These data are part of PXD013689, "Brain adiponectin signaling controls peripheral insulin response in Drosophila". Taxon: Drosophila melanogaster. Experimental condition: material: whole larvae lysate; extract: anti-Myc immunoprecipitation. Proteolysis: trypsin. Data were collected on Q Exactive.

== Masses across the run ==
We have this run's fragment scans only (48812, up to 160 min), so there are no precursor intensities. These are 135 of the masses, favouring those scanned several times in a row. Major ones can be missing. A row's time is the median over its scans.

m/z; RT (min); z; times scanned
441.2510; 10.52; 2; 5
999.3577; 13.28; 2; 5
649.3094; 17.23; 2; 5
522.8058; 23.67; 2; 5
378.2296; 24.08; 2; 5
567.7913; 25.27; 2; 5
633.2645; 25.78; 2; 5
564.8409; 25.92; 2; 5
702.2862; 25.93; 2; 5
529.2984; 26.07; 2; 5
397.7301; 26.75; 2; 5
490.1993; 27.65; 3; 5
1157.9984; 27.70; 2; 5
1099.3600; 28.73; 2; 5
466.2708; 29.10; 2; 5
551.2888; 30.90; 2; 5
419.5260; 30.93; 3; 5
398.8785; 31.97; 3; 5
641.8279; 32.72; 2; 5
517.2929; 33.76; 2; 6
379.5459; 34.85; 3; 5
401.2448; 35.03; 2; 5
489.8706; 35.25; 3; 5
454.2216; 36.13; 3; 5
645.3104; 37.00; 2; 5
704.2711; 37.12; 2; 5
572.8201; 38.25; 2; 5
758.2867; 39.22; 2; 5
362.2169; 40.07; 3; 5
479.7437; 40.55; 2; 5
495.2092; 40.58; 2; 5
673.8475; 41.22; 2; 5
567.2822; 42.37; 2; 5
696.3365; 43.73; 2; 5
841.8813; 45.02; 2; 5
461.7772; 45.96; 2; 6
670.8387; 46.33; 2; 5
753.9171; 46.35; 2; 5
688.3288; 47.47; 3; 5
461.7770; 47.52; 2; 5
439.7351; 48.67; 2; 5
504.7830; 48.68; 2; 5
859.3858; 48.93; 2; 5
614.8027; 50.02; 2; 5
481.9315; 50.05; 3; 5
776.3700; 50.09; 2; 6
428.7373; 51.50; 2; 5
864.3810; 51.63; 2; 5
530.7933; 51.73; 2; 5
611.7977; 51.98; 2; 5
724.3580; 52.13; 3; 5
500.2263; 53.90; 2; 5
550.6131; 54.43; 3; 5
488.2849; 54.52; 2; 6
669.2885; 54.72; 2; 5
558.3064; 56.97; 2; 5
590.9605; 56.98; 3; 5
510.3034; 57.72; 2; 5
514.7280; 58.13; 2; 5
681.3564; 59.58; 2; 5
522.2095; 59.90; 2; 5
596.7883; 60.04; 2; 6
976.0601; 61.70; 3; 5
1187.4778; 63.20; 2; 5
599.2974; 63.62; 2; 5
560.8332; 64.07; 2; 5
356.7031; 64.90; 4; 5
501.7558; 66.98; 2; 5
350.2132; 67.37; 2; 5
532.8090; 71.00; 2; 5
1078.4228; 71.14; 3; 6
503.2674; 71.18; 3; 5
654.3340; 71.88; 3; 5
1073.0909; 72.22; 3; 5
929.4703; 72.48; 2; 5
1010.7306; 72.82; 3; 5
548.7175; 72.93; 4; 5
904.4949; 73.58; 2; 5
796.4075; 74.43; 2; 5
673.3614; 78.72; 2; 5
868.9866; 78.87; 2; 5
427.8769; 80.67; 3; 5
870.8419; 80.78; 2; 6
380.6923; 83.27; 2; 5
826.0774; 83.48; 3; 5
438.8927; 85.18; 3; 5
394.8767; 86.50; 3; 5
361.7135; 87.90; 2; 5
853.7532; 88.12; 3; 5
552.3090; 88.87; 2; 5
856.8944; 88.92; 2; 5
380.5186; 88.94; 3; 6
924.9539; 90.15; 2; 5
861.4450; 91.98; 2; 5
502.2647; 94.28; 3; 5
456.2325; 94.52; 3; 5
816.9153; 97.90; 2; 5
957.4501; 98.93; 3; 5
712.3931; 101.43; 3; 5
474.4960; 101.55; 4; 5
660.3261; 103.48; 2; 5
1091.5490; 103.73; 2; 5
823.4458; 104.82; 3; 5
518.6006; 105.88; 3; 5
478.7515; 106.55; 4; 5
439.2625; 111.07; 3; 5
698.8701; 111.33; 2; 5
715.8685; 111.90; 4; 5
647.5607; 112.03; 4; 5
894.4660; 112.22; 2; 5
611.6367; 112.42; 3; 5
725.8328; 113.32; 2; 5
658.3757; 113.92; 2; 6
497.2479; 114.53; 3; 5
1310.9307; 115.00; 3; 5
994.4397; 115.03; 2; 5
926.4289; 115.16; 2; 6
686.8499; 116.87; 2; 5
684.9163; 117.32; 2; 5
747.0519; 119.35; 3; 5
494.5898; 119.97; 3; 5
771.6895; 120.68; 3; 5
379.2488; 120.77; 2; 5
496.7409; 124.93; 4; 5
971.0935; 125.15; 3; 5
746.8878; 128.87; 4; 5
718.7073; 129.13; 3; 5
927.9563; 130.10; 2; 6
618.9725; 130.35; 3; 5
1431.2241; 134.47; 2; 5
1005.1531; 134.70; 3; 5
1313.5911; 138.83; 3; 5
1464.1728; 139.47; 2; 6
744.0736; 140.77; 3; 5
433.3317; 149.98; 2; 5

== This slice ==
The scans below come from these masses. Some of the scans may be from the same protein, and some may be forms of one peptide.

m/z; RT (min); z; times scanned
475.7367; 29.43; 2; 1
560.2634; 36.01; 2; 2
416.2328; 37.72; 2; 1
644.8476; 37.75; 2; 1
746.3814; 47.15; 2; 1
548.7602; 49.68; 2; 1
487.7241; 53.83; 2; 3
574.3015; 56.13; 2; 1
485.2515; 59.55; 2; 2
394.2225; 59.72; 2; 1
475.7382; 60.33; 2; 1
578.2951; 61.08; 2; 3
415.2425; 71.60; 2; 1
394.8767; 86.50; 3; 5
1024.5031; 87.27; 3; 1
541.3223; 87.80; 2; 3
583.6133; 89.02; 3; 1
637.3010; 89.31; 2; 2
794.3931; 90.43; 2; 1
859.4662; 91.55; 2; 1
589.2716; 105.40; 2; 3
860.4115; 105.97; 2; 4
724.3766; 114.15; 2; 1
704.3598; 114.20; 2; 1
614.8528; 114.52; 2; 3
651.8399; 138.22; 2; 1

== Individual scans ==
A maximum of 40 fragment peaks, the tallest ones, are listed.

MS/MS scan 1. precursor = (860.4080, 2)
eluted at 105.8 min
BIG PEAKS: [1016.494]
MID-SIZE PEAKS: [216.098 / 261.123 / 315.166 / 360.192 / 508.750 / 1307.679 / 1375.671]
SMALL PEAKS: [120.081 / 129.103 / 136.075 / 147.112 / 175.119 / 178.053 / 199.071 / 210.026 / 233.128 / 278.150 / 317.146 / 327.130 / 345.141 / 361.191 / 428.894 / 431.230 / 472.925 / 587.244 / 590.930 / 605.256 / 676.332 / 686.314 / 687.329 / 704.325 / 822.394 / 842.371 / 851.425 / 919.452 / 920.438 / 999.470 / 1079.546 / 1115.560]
Sequence: AGSEPYVPPPSYWNR
Conf.: 0.99
Fragment annotation:
* 1016.494 = y8+
* 261.123 = PY internal
* 216.098 = b3+
* 360.192 = PYV internal
* 1375.671 = y11+
* 508.750 = y8++
* 704.325 = b7+
* 233.128 = PY-CO internal
* 1115.560 = y9+
* 686.314 = b7-H2O+
* 999.470 = y8-NH3+
* 327.130 = b4-H2O+
* 822.394 = y6+
* 136.075 = Y immonium
* 175.119 = y1+
* 605.256 = b6+
* 317.146 = a4+
* 676.332 = a7+
* 587.244 = b6-H2O+
* 345.141 = b4+

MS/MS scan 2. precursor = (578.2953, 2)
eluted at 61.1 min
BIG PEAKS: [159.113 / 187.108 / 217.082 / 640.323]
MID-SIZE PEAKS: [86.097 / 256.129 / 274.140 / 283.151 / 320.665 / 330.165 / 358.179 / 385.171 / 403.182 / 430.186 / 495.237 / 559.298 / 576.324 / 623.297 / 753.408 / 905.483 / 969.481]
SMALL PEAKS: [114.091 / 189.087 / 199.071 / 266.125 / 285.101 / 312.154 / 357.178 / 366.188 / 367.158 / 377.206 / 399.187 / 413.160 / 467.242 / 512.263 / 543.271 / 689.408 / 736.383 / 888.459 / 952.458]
Sequence: no reliable match

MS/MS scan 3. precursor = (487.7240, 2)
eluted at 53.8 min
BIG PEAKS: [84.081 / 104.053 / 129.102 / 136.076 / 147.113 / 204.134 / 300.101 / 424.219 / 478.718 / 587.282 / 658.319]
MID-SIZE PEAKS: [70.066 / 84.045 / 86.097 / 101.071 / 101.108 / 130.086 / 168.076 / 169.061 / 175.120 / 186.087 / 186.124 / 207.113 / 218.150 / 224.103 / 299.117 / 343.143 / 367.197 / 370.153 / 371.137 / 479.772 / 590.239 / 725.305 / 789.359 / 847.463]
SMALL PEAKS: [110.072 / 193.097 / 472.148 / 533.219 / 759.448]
Sequence: QGMAYGYGK
Conf.: 0.99
Fragment annotation:
* 478.718 = parent-H2O++
* 129.102 = y1-H2O+
* 424.219 = y4+
* 300.101 = b3-NH3+
* 204.134 = y2+
* 84.081 = K-NH3 immonium
* 136.076 = Y immonium
* 104.053 = M immonium
* 587.282 = y5+
* 147.113 = y1+
* 658.319 = y6+
* 590.239 = b6-H2O+
* 130.086 = y1-NH3+
* 371.137 = b4-NH3+
* 367.197 = y3+
* 84.045 = Q-NH3 immonium
* 101.071 = a1+
* 186.124 = y2-H2O+
* 168.076 = b2-H2O+
* 370.153 = b4-H2O+
* 186.087 = b2+
* 789.359 = y7+
* 169.061 = b2-NH3+
* 101.108 = K immonium
* 299.117 = b3-H2O+
* 533.219 = b5-H2O+

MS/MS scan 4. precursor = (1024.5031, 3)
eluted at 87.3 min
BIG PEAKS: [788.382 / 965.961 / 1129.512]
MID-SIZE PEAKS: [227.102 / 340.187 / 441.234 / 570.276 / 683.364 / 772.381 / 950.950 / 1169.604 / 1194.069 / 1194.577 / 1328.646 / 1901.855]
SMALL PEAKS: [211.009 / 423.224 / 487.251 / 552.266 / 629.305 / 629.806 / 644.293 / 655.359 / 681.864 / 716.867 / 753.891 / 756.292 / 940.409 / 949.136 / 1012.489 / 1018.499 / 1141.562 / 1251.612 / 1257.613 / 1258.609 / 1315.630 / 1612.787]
Sequence: no peptide assigned

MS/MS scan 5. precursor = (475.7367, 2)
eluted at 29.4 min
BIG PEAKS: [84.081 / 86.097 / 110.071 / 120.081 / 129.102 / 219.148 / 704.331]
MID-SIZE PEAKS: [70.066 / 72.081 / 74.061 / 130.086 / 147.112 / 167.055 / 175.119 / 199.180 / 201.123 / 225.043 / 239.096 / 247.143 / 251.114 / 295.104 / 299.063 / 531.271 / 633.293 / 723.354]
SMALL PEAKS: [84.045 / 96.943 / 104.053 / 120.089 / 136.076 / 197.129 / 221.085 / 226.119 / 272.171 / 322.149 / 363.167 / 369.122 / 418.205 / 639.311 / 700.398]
Sequence: FVASQNER
Conf.: 0.95
Fragment annotation:
* 120.081 = F immonium
* 219.148 = a2+
* 704.331 = y6+
* 72.081 = V immonium
* 633.293 = y5+
* 247.143 = b2+
* 175.119 = y1+
* 84.045 = E-H2O immonium
* 418.205 = y3+

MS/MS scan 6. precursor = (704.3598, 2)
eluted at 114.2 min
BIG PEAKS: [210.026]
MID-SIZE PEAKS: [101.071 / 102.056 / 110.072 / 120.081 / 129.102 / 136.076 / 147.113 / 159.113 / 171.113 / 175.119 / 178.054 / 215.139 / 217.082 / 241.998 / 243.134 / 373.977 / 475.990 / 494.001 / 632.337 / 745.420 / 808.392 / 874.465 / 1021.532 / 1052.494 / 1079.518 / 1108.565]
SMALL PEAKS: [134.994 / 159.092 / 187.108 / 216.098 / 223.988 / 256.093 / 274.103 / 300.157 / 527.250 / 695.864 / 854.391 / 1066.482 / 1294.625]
Sequence: LGESFELSELQR
Conf.: 0.99
Fragment annotation:
* 632.337 = y5+
* 874.465 = y7+
* 745.420 = y6+
* 1108.565 = y9+
* 120.081 = F immonium
* 175.119 = y1+
* 1021.532 = y8+
* 171.113 = b2+
* 102.056 = E immonium
* 101.071 = Q immonium
* 1294.625 = y11+
* 274.103 = GES internal
* 300.157 = b3+
* 256.093 = GES-H2O internal

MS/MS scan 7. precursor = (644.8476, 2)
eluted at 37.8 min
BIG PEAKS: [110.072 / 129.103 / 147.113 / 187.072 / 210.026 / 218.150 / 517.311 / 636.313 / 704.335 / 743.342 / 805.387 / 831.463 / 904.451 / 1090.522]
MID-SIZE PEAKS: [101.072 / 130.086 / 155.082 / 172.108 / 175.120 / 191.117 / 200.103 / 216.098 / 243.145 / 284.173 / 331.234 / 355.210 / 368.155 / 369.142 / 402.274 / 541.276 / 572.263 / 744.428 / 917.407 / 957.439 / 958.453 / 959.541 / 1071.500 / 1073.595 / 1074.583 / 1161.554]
Sequence: NTNKSDVQALAK
Conf.: 0.99
Fragment annotation:
* 129.103 = y1-H2O+
* 831.463 = y8+
* 147.113 = y1+
* 218.150 = y2+
* 216.098 = b2+
* 959.541 = y9+
* 1073.595 = y10+
* 101.072 = Q immonium
* 130.086 = y1-NH3+
* 958.453 = b9+
* 331.234 = y3+
* 402.274 = y4+
* 744.428 = y7+
Looks chimeric with: QAGEVTYADAHK [z=2] - b2+ 200.103, y2+ 284.173, y3+ 355.210, y5+ 541.276, y6+ 704.335, y7+ 805.387, y8+ 904.451, y10+ 1090.522, y11+ 1161.554

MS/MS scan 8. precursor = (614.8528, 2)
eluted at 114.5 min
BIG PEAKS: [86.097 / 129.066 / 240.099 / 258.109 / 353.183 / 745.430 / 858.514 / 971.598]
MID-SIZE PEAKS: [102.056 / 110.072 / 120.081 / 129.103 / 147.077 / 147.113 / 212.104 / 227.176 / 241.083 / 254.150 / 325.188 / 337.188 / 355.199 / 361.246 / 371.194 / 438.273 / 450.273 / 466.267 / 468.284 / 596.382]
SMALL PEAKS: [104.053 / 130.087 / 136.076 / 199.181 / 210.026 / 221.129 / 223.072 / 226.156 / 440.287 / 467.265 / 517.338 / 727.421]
Sequence: EQLLMPGVTLK
Conf.: 0.99
Fragment annotation:
* 353.183 = b3-H2O+
* 745.430 = y7+
* 86.097 = L/I immonium
* 240.099 = b2-H2O+
* 258.109 = b2+
* 858.514 = y8+
* 971.598 = y9+
* 361.246 = y3+
* 371.194 = b3+
* 466.267 = b4-H2O+
* 102.056 = a1+
* 129.103 = y1-H2O+
* 468.284 = PGVTL internal
* 254.150 = PGV internal
* 355.199 = PGVT internal
* 241.083 = b2-NH3+
* 147.113 = y1+
* 227.176 = LL internal
* 596.382 = y6-H2O+
* 517.338 = y5+
* 199.181 = LL-CO internal
* 727.421 = y7-H2O+
* 130.087 = y1-NH3+
* 104.053 = M immonium

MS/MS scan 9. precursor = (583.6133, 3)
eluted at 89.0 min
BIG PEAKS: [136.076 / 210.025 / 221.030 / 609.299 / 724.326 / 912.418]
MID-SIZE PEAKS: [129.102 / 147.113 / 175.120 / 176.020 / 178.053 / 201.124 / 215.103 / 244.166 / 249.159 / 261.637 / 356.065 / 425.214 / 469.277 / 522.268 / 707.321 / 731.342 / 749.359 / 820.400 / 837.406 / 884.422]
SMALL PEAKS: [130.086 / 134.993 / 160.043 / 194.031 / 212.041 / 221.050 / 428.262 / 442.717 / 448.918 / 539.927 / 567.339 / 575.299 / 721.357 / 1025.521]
Sequence: ASRPYSSYLDSPSYR
Conf.: 0.99
Fragment annotation:
* 136.076 = Y immonium
* 724.326 = y6+
* 609.299 = y5+
* 912.418 = b8+
* 522.268 = y4+
* 749.359 = b7+
* 884.422 = a8+
* 837.406 = y7+
* 731.342 = b7-H2O+
* 175.120 = y1+
* 261.637 = y4++
* 425.214 = y3+
* 721.357 = a7+
* 575.299 = b5+

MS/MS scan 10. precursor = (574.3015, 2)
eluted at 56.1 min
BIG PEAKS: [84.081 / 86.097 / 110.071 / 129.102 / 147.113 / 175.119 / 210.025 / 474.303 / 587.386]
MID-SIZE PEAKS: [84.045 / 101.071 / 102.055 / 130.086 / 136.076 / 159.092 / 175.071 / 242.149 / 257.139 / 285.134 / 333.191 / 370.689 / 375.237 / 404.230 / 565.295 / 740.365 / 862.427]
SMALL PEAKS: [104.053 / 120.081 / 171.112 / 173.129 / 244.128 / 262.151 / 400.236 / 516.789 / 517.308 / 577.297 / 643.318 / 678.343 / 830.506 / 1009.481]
Sequence: DSDDKIVLSR
Conf.: 0.99
Fragment annotation:
* 84.081 = K-NH3 immonium
* 86.097 = L/I immonium
* 474.303 = y4+
* 587.386 = y5+
* 175.119 = y1+
* 565.295 = parent-H2O++
* 375.237 = y3+
* 175.071 = a2+
* 516.789 = y9++
* 262.151 = y2+
* 830.506 = y7+

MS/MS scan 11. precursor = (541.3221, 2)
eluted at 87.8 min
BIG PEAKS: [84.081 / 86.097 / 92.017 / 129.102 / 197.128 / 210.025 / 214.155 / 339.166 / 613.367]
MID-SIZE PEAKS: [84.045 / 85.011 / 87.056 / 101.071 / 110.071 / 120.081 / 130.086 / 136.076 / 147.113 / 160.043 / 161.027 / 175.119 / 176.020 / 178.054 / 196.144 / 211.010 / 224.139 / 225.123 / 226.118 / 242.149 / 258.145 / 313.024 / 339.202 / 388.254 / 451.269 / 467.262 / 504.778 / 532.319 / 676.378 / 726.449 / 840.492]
Sequence: QLNLPQIQK
Conf.: 0.99
Fragment annotation:
* 613.367 = y5+
* 86.097 = L/I immonium
* 339.166 = b3-NH3+
* 129.102 = y1-H2O+
* 214.155 = a2+
* 84.081 = K-NH3 immonium
* 532.319 = parent-H2O++
* 147.113 = y1+
* 840.492 = y7+
* 226.118 = PQ internal
* 84.045 = Q-NH3 immonium
* 388.254 = y3+
* 242.149 = b2+
* 130.086 = y1-NH3+
* 101.071 = a1+
* 225.123 = b2-NH3+
* 224.139 = b2-H2O+
* 451.269 = b4-H2O+
* 339.202 = LPQ internal
* 676.378 = b6-H2O+
* 87.056 = N immonium
* 258.145 = y2-NH3+
* 467.262 = PQIQ internal
* 726.449 = y6+

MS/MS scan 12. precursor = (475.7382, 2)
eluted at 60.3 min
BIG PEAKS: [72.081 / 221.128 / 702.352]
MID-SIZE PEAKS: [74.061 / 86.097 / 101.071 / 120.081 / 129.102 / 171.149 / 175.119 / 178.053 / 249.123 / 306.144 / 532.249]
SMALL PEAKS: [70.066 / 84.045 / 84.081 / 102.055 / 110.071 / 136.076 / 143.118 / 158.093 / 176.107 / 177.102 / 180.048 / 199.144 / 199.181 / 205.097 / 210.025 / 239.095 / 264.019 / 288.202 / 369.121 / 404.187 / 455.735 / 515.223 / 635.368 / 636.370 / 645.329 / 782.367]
Sequence: TFGLQNDR
Conf.: 0.99
Fragment annotation:
* 221.128 = a2+
* 702.352 = y6+
* 86.097 = L/I immonium
* 120.081 = F immonium
* 175.119 = y1+
* 532.249 = y4+
* 249.123 = b2+
* 101.071 = Q immonium
* 306.144 = b3+
* 74.061 = a1+
* 404.187 = y3+
* 645.329 = y5+
* 177.102 = FG-CO internal
* 84.045 = Q-NH3 immonium
* 515.223 = y4-NH3+
* 158.093 = y1-NH3+
* 205.097 = FG internal

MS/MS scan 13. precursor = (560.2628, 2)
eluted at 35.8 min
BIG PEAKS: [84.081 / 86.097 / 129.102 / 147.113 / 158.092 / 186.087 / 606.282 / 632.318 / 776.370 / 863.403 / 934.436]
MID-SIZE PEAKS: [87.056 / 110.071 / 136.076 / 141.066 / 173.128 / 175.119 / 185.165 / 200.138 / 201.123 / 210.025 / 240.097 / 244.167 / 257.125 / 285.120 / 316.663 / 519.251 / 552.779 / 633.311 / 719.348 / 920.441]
Sequence: NAASGSPC[Carbamidomethyl]ISR
Conf.: 0.99
Fragment annotation:
* 863.403 = y8+
* 186.087 = b2+
* 158.092 = a2+
* 934.436 = y9+
* 86.097 = L/I immonium
* 632.318 = y5+
* 776.370 = y7+
* 201.123 = IS internal
* 719.348 = y6+
* 173.128 = IS-CO internal
* 240.097 = b3-NH3+
* 257.125 = b3+
* 87.056 = a1+
* 175.119 = y1+
* 316.663 = y5++

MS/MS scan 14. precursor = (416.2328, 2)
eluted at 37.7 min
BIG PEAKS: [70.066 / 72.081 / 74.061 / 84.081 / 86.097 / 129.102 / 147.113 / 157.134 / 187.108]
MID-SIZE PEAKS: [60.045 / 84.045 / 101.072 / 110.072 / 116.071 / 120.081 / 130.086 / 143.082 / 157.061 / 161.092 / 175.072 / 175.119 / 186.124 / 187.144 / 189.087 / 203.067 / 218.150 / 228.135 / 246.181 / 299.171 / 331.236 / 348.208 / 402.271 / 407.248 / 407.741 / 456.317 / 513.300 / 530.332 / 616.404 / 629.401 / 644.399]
Against scan 7, this peptide measures about 457.23 Da lighter. Shared peaks include scan 7's y1+, y2+, y3+ and y4+.
Sequence: SDVQALAK
Conf.: 0.99
Fragment annotation:
* 72.081 = V immonium
* 86.097 = L/I immonium
* 129.102 = y1-H2O+
* 84.081 = K-NH3 immonium
* 147.113 = y1+
* 130.086 = y1-NH3+
* 175.072 = a2+
* 60.045 = a1+
* 203.067 = b2+
* 530.332 = y5+
* 402.271 = y4+
* 218.150 = y2+
* 629.401 = y6+
* 84.045 = Q-NH3 immonium
* 101.072 = Q immonium
* 228.135 = VQ internal
* 331.236 = y3+
* 513.300 = y5-NH3+
* 299.171 = VQA internal

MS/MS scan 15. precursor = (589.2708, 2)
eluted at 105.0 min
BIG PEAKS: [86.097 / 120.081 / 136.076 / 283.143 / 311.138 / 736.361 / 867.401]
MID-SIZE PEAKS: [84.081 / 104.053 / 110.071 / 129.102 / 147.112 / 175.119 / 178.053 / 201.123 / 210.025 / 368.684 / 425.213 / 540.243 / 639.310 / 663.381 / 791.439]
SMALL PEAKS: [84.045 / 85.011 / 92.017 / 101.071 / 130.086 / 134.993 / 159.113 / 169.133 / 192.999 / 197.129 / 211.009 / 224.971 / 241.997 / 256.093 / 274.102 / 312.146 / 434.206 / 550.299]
Sequence: FYMPVDYSR
Conf.: 0.99
Fragment annotation:
* 736.361 = y6+
* 283.143 = a2+
* 120.081 = F immonium
* 311.138 = b2+
* 136.076 = Y immonium
* 867.401 = y7+
* 368.684 = y6++
* 425.213 = y3+
* 104.053 = M immonium
* 175.119 = y1+
* 540.243 = y4+
* 639.310 = y5+
* 169.133 = PV-CO internal
* 197.129 = PV internal
* 434.206 = y7++

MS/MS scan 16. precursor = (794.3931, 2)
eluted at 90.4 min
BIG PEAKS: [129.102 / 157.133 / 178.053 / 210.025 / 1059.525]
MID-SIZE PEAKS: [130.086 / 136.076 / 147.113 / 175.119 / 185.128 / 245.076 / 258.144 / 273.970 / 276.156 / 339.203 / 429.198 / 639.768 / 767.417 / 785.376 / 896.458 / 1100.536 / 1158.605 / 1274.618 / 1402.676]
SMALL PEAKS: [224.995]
Sequence: ALEDVYEENHLVR selected as M+1
Conf.: 0.99
Fragment annotation:
* 1059.525 = y8+
* 157.133 = a2+
* 185.128 = b2+
* 896.458 = y7+
* 175.119 = y1+
* 429.198 = b4+
* 767.417 = y6+
* 785.376 = parent-NH3++
* 136.076 = Y immonium
* 245.076 = ED internal
* 1402.676 = y11+

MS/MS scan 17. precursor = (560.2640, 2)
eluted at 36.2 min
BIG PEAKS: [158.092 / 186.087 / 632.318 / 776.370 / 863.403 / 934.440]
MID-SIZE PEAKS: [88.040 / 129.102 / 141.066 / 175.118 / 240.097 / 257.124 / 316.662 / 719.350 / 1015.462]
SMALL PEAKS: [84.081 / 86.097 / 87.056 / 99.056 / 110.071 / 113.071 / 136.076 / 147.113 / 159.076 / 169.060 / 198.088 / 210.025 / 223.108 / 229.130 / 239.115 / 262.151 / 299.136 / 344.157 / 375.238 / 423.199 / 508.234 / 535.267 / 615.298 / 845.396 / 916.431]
The same precursor as scan 13 and at about the same time. Recurring here: scan 13's b3+, y1+, y5+, y5++, y6+, y7+, y8+ and y9+.
Sequence: NAASGSPC[Carbamidomethyl]ISR
Conf.: 0.99
Fragment annotation:
* 863.403 = y8+
* 186.087 = b2+
* 158.092 = a2+
* 934.440 = y9+
* 776.370 = y7+
* 632.318 = y5+
* 257.124 = b3+
* 141.066 = AS-H2O internal
* 240.097 = b3-NH3+
* 719.350 = y6+
* 316.662 = y5++
* 175.118 = y1+
* 87.056 = a1+
* 916.431 = y9-H2O+
* 169.060 = b2-NH3+
* 262.151 = y2+
* 845.396 = y8-H2O+
* 229.130 = a3+
* 423.199 = y8-H2O++
* 344.157 = b4+
* 239.115 = b3-H2O+
* 159.076 = AS internal
* 86.097 = L/I immonium
* 535.267 = y4+
* 375.238 = y3+

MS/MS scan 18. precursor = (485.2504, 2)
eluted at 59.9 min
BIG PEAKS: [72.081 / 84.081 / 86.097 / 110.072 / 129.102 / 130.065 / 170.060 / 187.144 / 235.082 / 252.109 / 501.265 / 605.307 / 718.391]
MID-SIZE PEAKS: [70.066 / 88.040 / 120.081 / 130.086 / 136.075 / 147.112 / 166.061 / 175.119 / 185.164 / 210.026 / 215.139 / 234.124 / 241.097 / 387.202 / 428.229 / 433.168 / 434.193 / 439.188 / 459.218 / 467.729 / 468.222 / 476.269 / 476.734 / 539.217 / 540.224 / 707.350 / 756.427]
Sequence: NHLEMIGR
Conf.: 0.99
Fragment annotation:
* 86.097 = L/I immonium
* 252.109 = b2+
* 718.391 = y6+
* 235.082 = b2-NH3+
* 605.307 = y5+
* 110.072 = H immonium
* 175.119 = y1+
* 428.229 = y7++
* 476.269 = y4+
* 476.734 = parent-NH3++

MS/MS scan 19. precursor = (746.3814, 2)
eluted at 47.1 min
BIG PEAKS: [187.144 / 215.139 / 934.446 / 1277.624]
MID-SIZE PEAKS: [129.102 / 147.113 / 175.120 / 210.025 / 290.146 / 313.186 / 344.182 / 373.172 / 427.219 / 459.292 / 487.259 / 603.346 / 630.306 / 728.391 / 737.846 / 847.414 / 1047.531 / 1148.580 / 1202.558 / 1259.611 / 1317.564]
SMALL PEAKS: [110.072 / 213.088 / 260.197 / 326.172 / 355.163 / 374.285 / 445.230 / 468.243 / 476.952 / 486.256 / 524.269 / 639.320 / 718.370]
Sequence: TIETISEDGSPSKK
Conf.: 0.99
Fragment annotation:
* 187.144 = a2+
* 934.446 = y9+
* 1277.624 = y12+
* 215.139 = b2+
* 1148.580 = y11+
* 1047.531 = y10+
* 459.292 = y4+
* 427.219 = b4-H2O+
* 603.346 = y6+
* 129.102 = y1-H2O+
* 630.306 = y12-H2O++
* 847.414 = y8+
* 313.186 = PSK internal
* 1259.611 = y12-H2O+
* 147.113 = y1+
* 344.182 = b3+
* 445.230 = b4+
* 326.172 = b3-H2O+
* 639.320 = y12++
* 718.370 = y7+
* 524.269 = y10++

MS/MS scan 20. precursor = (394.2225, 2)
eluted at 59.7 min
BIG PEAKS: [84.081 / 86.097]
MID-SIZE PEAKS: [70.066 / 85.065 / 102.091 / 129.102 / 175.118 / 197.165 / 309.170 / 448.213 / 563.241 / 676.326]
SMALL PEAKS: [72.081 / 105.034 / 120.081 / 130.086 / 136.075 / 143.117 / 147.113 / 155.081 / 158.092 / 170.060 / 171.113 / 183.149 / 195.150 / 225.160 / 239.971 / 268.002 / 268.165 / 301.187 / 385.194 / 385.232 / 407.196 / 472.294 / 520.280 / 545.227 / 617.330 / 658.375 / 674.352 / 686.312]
Sequence: LGPIMEK
Conf.: 0.99
Fragment annotation:
* 84.081 = K-NH3 immonium
* 86.097 = L/I immonium
* 129.102 = y1-H2O+
* 70.066 = P immonium
* 309.170 = y5++
* 147.113 = y1+
* 407.196 = y3+
* 171.113 = b2+
* 143.117 = a2+
* 617.330 = y5+
* 674.352 = y6+
* 130.086 = y1-NH3+
* 520.280 = y4+
* 268.165 = b3+

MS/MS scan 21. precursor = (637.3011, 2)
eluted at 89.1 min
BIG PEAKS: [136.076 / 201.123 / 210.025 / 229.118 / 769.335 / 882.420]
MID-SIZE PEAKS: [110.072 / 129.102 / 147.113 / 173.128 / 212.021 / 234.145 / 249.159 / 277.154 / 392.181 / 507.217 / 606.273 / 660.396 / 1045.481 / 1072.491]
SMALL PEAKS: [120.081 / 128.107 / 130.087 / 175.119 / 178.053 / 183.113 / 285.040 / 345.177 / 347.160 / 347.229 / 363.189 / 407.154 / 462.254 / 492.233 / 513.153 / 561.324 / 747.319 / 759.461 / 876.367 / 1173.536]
Sequence: DLYLYNEESK
Conf.: 0.99
Fragment annotation:
* 136.076 = Y immonium
* 201.123 = a2+
* 769.335 = y6+
* 882.420 = y7+
* 229.118 = b2+
* 1045.481 = y8+
* 249.159 = LY-CO internal
* 129.102 = y1-H2O+
* 392.181 = b3+
* 234.145 = y2+
* 606.273 = y5+
* 147.113 = y1+
* 277.154 = LY internal
* 492.233 = y4+
* 130.087 = y1-NH3+
* 345.177 = y3-H2O+
* 363.189 = y3+
* 407.154 = YNE internal

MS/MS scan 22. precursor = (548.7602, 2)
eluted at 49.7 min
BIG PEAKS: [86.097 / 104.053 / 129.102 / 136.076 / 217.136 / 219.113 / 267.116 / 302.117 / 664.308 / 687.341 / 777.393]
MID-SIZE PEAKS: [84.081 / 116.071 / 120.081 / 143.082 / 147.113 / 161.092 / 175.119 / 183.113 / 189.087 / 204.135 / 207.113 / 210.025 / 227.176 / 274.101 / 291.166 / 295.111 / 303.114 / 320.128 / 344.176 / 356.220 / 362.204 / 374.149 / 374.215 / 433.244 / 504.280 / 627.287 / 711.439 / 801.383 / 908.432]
Sequence: STMIC[Carbamidomethyl]AAASGK
Conf.: 0.99
Fragment annotation:
* 664.308 = y7+
* 104.053 = M immonium
* 86.097 = L/I immonium
* 302.117 = b3-H2O+
* 777.393 = y8+
* 129.102 = y1-H2O+
* 84.081 = K-NH3 immonium
* 504.280 = y6+
* 161.092 = a2+
* 189.087 = b2+
* 908.432 = y9+
* 147.113 = y1+
* 291.166 = y3+
* 433.244 = y5+
* 143.082 = AA internal
* 362.204 = y4+
* 303.114 = C[Carbamidomethyl]AA internal
* 204.135 = y2+
* 320.128 = b3+
* 374.149 = C[Carbamidomethyl]AAA internal

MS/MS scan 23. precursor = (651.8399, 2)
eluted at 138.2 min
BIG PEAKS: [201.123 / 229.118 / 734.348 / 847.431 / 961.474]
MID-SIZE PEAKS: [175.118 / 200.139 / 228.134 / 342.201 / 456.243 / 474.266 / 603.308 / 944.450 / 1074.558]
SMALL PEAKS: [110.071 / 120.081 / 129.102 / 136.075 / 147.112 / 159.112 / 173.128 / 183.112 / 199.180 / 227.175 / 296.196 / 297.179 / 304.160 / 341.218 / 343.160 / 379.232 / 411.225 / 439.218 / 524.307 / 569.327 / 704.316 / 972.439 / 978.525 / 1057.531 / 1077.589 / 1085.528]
Sequence: DLINIMEGLER
Conf.: 0.99
Fragment annotation:
* 961.474 = y8+
* 734.348 = y6+
* 201.123 = a2+
* 229.118 = b2+
* 847.431 = y7+
* 603.308 = y5+
* 474.266 = y4+
* 228.134 = IN internal
* 1074.558 = y9+
* 342.201 = b3+
* 456.243 = b4+
* 175.118 = y1+
* 944.450 = y8-NH3+
* 200.139 = IN-CO internal
* 569.327 = b5+
* 341.218 = LIN internal
* 199.180 = LI-CO internal
* 227.175 = LI internal
* 1057.531 = y9-NH3+
* 439.218 = b4-NH3+
* 304.160 = y2+

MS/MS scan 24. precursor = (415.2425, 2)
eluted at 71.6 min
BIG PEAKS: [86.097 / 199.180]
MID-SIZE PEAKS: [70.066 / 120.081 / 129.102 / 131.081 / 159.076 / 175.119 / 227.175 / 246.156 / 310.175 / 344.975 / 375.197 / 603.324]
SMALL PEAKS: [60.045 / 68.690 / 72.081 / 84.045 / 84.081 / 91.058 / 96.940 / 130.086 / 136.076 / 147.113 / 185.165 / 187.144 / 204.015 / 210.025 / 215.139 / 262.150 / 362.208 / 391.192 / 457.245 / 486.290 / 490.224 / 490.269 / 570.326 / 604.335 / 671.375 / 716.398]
Sequence: LLLDEAR
Conf.: 0.50
Alternative assignments: LLIDEAR [0.50]
Fragment annotation, taking the likeliest candidate:
* 86.097 = L/I immonium
* 199.180 = a2+
* 227.175 = b2+
* 375.197 = y3+
* 175.119 = y1+
* 246.156 = y2+
* 490.224 = y4+
* 716.398 = y6+
* 84.045 = E-H2O immonium

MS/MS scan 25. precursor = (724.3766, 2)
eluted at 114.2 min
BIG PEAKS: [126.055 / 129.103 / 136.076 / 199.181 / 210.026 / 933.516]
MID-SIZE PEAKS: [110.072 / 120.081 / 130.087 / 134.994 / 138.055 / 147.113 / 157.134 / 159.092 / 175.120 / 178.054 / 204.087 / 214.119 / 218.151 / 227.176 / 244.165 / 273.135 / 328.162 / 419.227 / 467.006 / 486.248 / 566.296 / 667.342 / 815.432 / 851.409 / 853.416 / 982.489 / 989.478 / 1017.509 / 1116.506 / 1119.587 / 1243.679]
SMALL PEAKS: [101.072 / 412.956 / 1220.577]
Sequence: VNNWPAYQLVSR selected as M+1
Conf.: 0.55
Fragment annotation:
* 933.516 = y8+
* 136.076 = Y immonium
* 214.119 = b2+
* 328.162 = b3+
* 159.092 = W immonium
* 175.120 = y1+
* 1119.587 = y9+
* 101.072 = Q immonium

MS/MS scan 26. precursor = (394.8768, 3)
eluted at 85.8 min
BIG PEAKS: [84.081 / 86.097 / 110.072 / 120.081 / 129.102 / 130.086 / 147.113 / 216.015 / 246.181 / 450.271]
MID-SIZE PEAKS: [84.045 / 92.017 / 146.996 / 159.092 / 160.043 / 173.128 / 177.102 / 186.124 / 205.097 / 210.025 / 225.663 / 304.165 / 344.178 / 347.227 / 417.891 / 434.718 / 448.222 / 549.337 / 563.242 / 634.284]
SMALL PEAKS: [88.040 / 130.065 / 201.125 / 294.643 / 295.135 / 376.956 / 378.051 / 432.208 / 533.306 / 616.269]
Sequence: KSTDFAWTVK
Conf.: 0.99
Fragment annotation:
* 129.102 = y1-H2O+
* 120.081 = F immonium
* 84.081 = K-NH3 immonium
* 147.113 = y1+
* 130.086 = y1-NH3+
* 246.181 = y2+
* 159.092 = b3++
* 347.227 = y3+
* 432.208 = b4+
* 533.306 = y4+
* 88.040 = D immonium

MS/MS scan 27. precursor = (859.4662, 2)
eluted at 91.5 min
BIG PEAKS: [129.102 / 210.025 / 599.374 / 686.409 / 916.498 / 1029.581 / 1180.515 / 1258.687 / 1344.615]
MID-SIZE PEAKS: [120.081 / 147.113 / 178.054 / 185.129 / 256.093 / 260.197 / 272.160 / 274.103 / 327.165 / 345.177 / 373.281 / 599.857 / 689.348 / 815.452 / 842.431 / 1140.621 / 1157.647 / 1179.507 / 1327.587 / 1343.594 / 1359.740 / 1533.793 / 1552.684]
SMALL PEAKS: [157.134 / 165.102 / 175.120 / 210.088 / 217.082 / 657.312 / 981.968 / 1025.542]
Sequence: LASSTTQITESPEIIK
Conf.: 0.99
Fragment annotation:
* 916.498 = y8+
* 1029.581 = y9+
* 1258.687 = y11+
* 599.374 = y5+
* 129.102 = y1-H2O+
* 686.409 = y6+
* 1157.647 = y10+
* 815.452 = y7+
* 1359.740 = y12+
* 1533.793 = y14+
* 185.129 = b2+
* 1140.621 = y10-NH3+
* 260.197 = y2+
* 147.113 = y1+
* 272.160 = b3+
* 689.348 = b7+
* 373.281 = y3+
* 157.134 = a2+
* 217.082 = ES internal

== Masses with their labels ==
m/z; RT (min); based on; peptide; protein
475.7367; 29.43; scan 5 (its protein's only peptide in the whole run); FVASQNER; Ras modification protein ERF4 (A0A0B4KH14) (rests on one peptide)
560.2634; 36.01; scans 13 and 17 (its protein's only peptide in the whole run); NAASGSPC[Carbamidomethyl]ISR; IP11847p (Q4V5X8) (rests on one peptide)
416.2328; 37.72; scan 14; SDVQALAK; Coiled-coil domain-containing protein 43 (M9PD03)
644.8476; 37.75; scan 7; NTNKSDVQALAK; Coiled-coil domain-containing protein 43 (M9PD03)
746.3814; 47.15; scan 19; TIETISEDGSPSKK; sls (or a close relative)
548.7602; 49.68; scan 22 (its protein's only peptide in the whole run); STMIC[Carbamidomethyl]AAASGK; deltaTry (rests on one peptide)
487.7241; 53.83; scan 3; QGMAYGYGK; Lsp1alpha
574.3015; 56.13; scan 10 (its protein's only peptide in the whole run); DSDDKIVLSR; eca (rests on one peptide)
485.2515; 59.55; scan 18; NHLEMIGR; Mf5 protein (Q9VFC7)
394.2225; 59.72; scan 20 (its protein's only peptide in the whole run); LGPIMEK; mRpL54 (rests on one peptide)
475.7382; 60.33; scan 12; TFGLQNDR; Lsp1alpha
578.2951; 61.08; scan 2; unknown; -
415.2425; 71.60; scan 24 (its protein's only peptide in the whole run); LLLDEAR (I or L uncertain); NTPase (rests on one peptide)
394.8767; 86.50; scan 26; KSTDFAWTVK; Lsp1alpha
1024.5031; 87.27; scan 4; unknown; -
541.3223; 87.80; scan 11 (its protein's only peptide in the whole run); QLNLPQIQK; Vps2 (rests on one peptide)
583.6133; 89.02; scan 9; ASRPYSSYLDSPSYR; Mf5 protein (Q9VFC7)
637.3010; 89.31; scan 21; DLYLYNEESK; Lsp1alpha
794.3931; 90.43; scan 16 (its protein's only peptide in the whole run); ALEDVYEENHLVR selected as M+1; EG:86E4.1 (rests on one peptide)
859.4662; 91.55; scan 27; LASSTTQITESPEIIK; sls (or a close relative)
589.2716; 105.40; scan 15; FYMPVDYSR; Lsp1alpha
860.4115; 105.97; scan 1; AGSEPYVPPPSYWNR; Mf5 protein (Q9VFC7)
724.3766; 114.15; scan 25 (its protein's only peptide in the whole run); VNNWPAYQLVSR selected as M+1 (uncertain); EG:86E4.1, if the peptide is right (rests on one peptide)
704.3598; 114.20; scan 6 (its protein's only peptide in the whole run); LGESFELSELQR; mRpL44 (rests on one peptide)
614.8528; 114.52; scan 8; EQLLMPGVTLK; Lsp1alpha
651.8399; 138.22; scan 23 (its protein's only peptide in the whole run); DLINIMEGLER; Sgs8 (rests on one peptide)

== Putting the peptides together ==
- Scans 1, 9 and 18: 3 peptides of Mf5 protein (Mf, Q9VFC7). These scans cover residues 4-11, 43-57 and 176-190 of its 365 residues.
- Scans 3, 8, 12, 15, 21 and 26: 6 peptides of Larval serum protein 1 alpha chain (Lsp1alpha, P11995). These scans cover residues 214-222, 295-313, 342-349, 536-546 and 657-666 of its 816 residues.
- Scans 7 and 14: 2 peptides of Coiled-coil domain-containing protein 43 (Dmel\CG9586, M9PD03). These scans cover residues 163-174 of its 218 residues.
- Scans 19 and 27: 2 peptides of Isoform B of Titin (sls, Q9I7U4-3). These scans cover residues 10896-10925 of its 17970 residues. Each could also come from a close relative.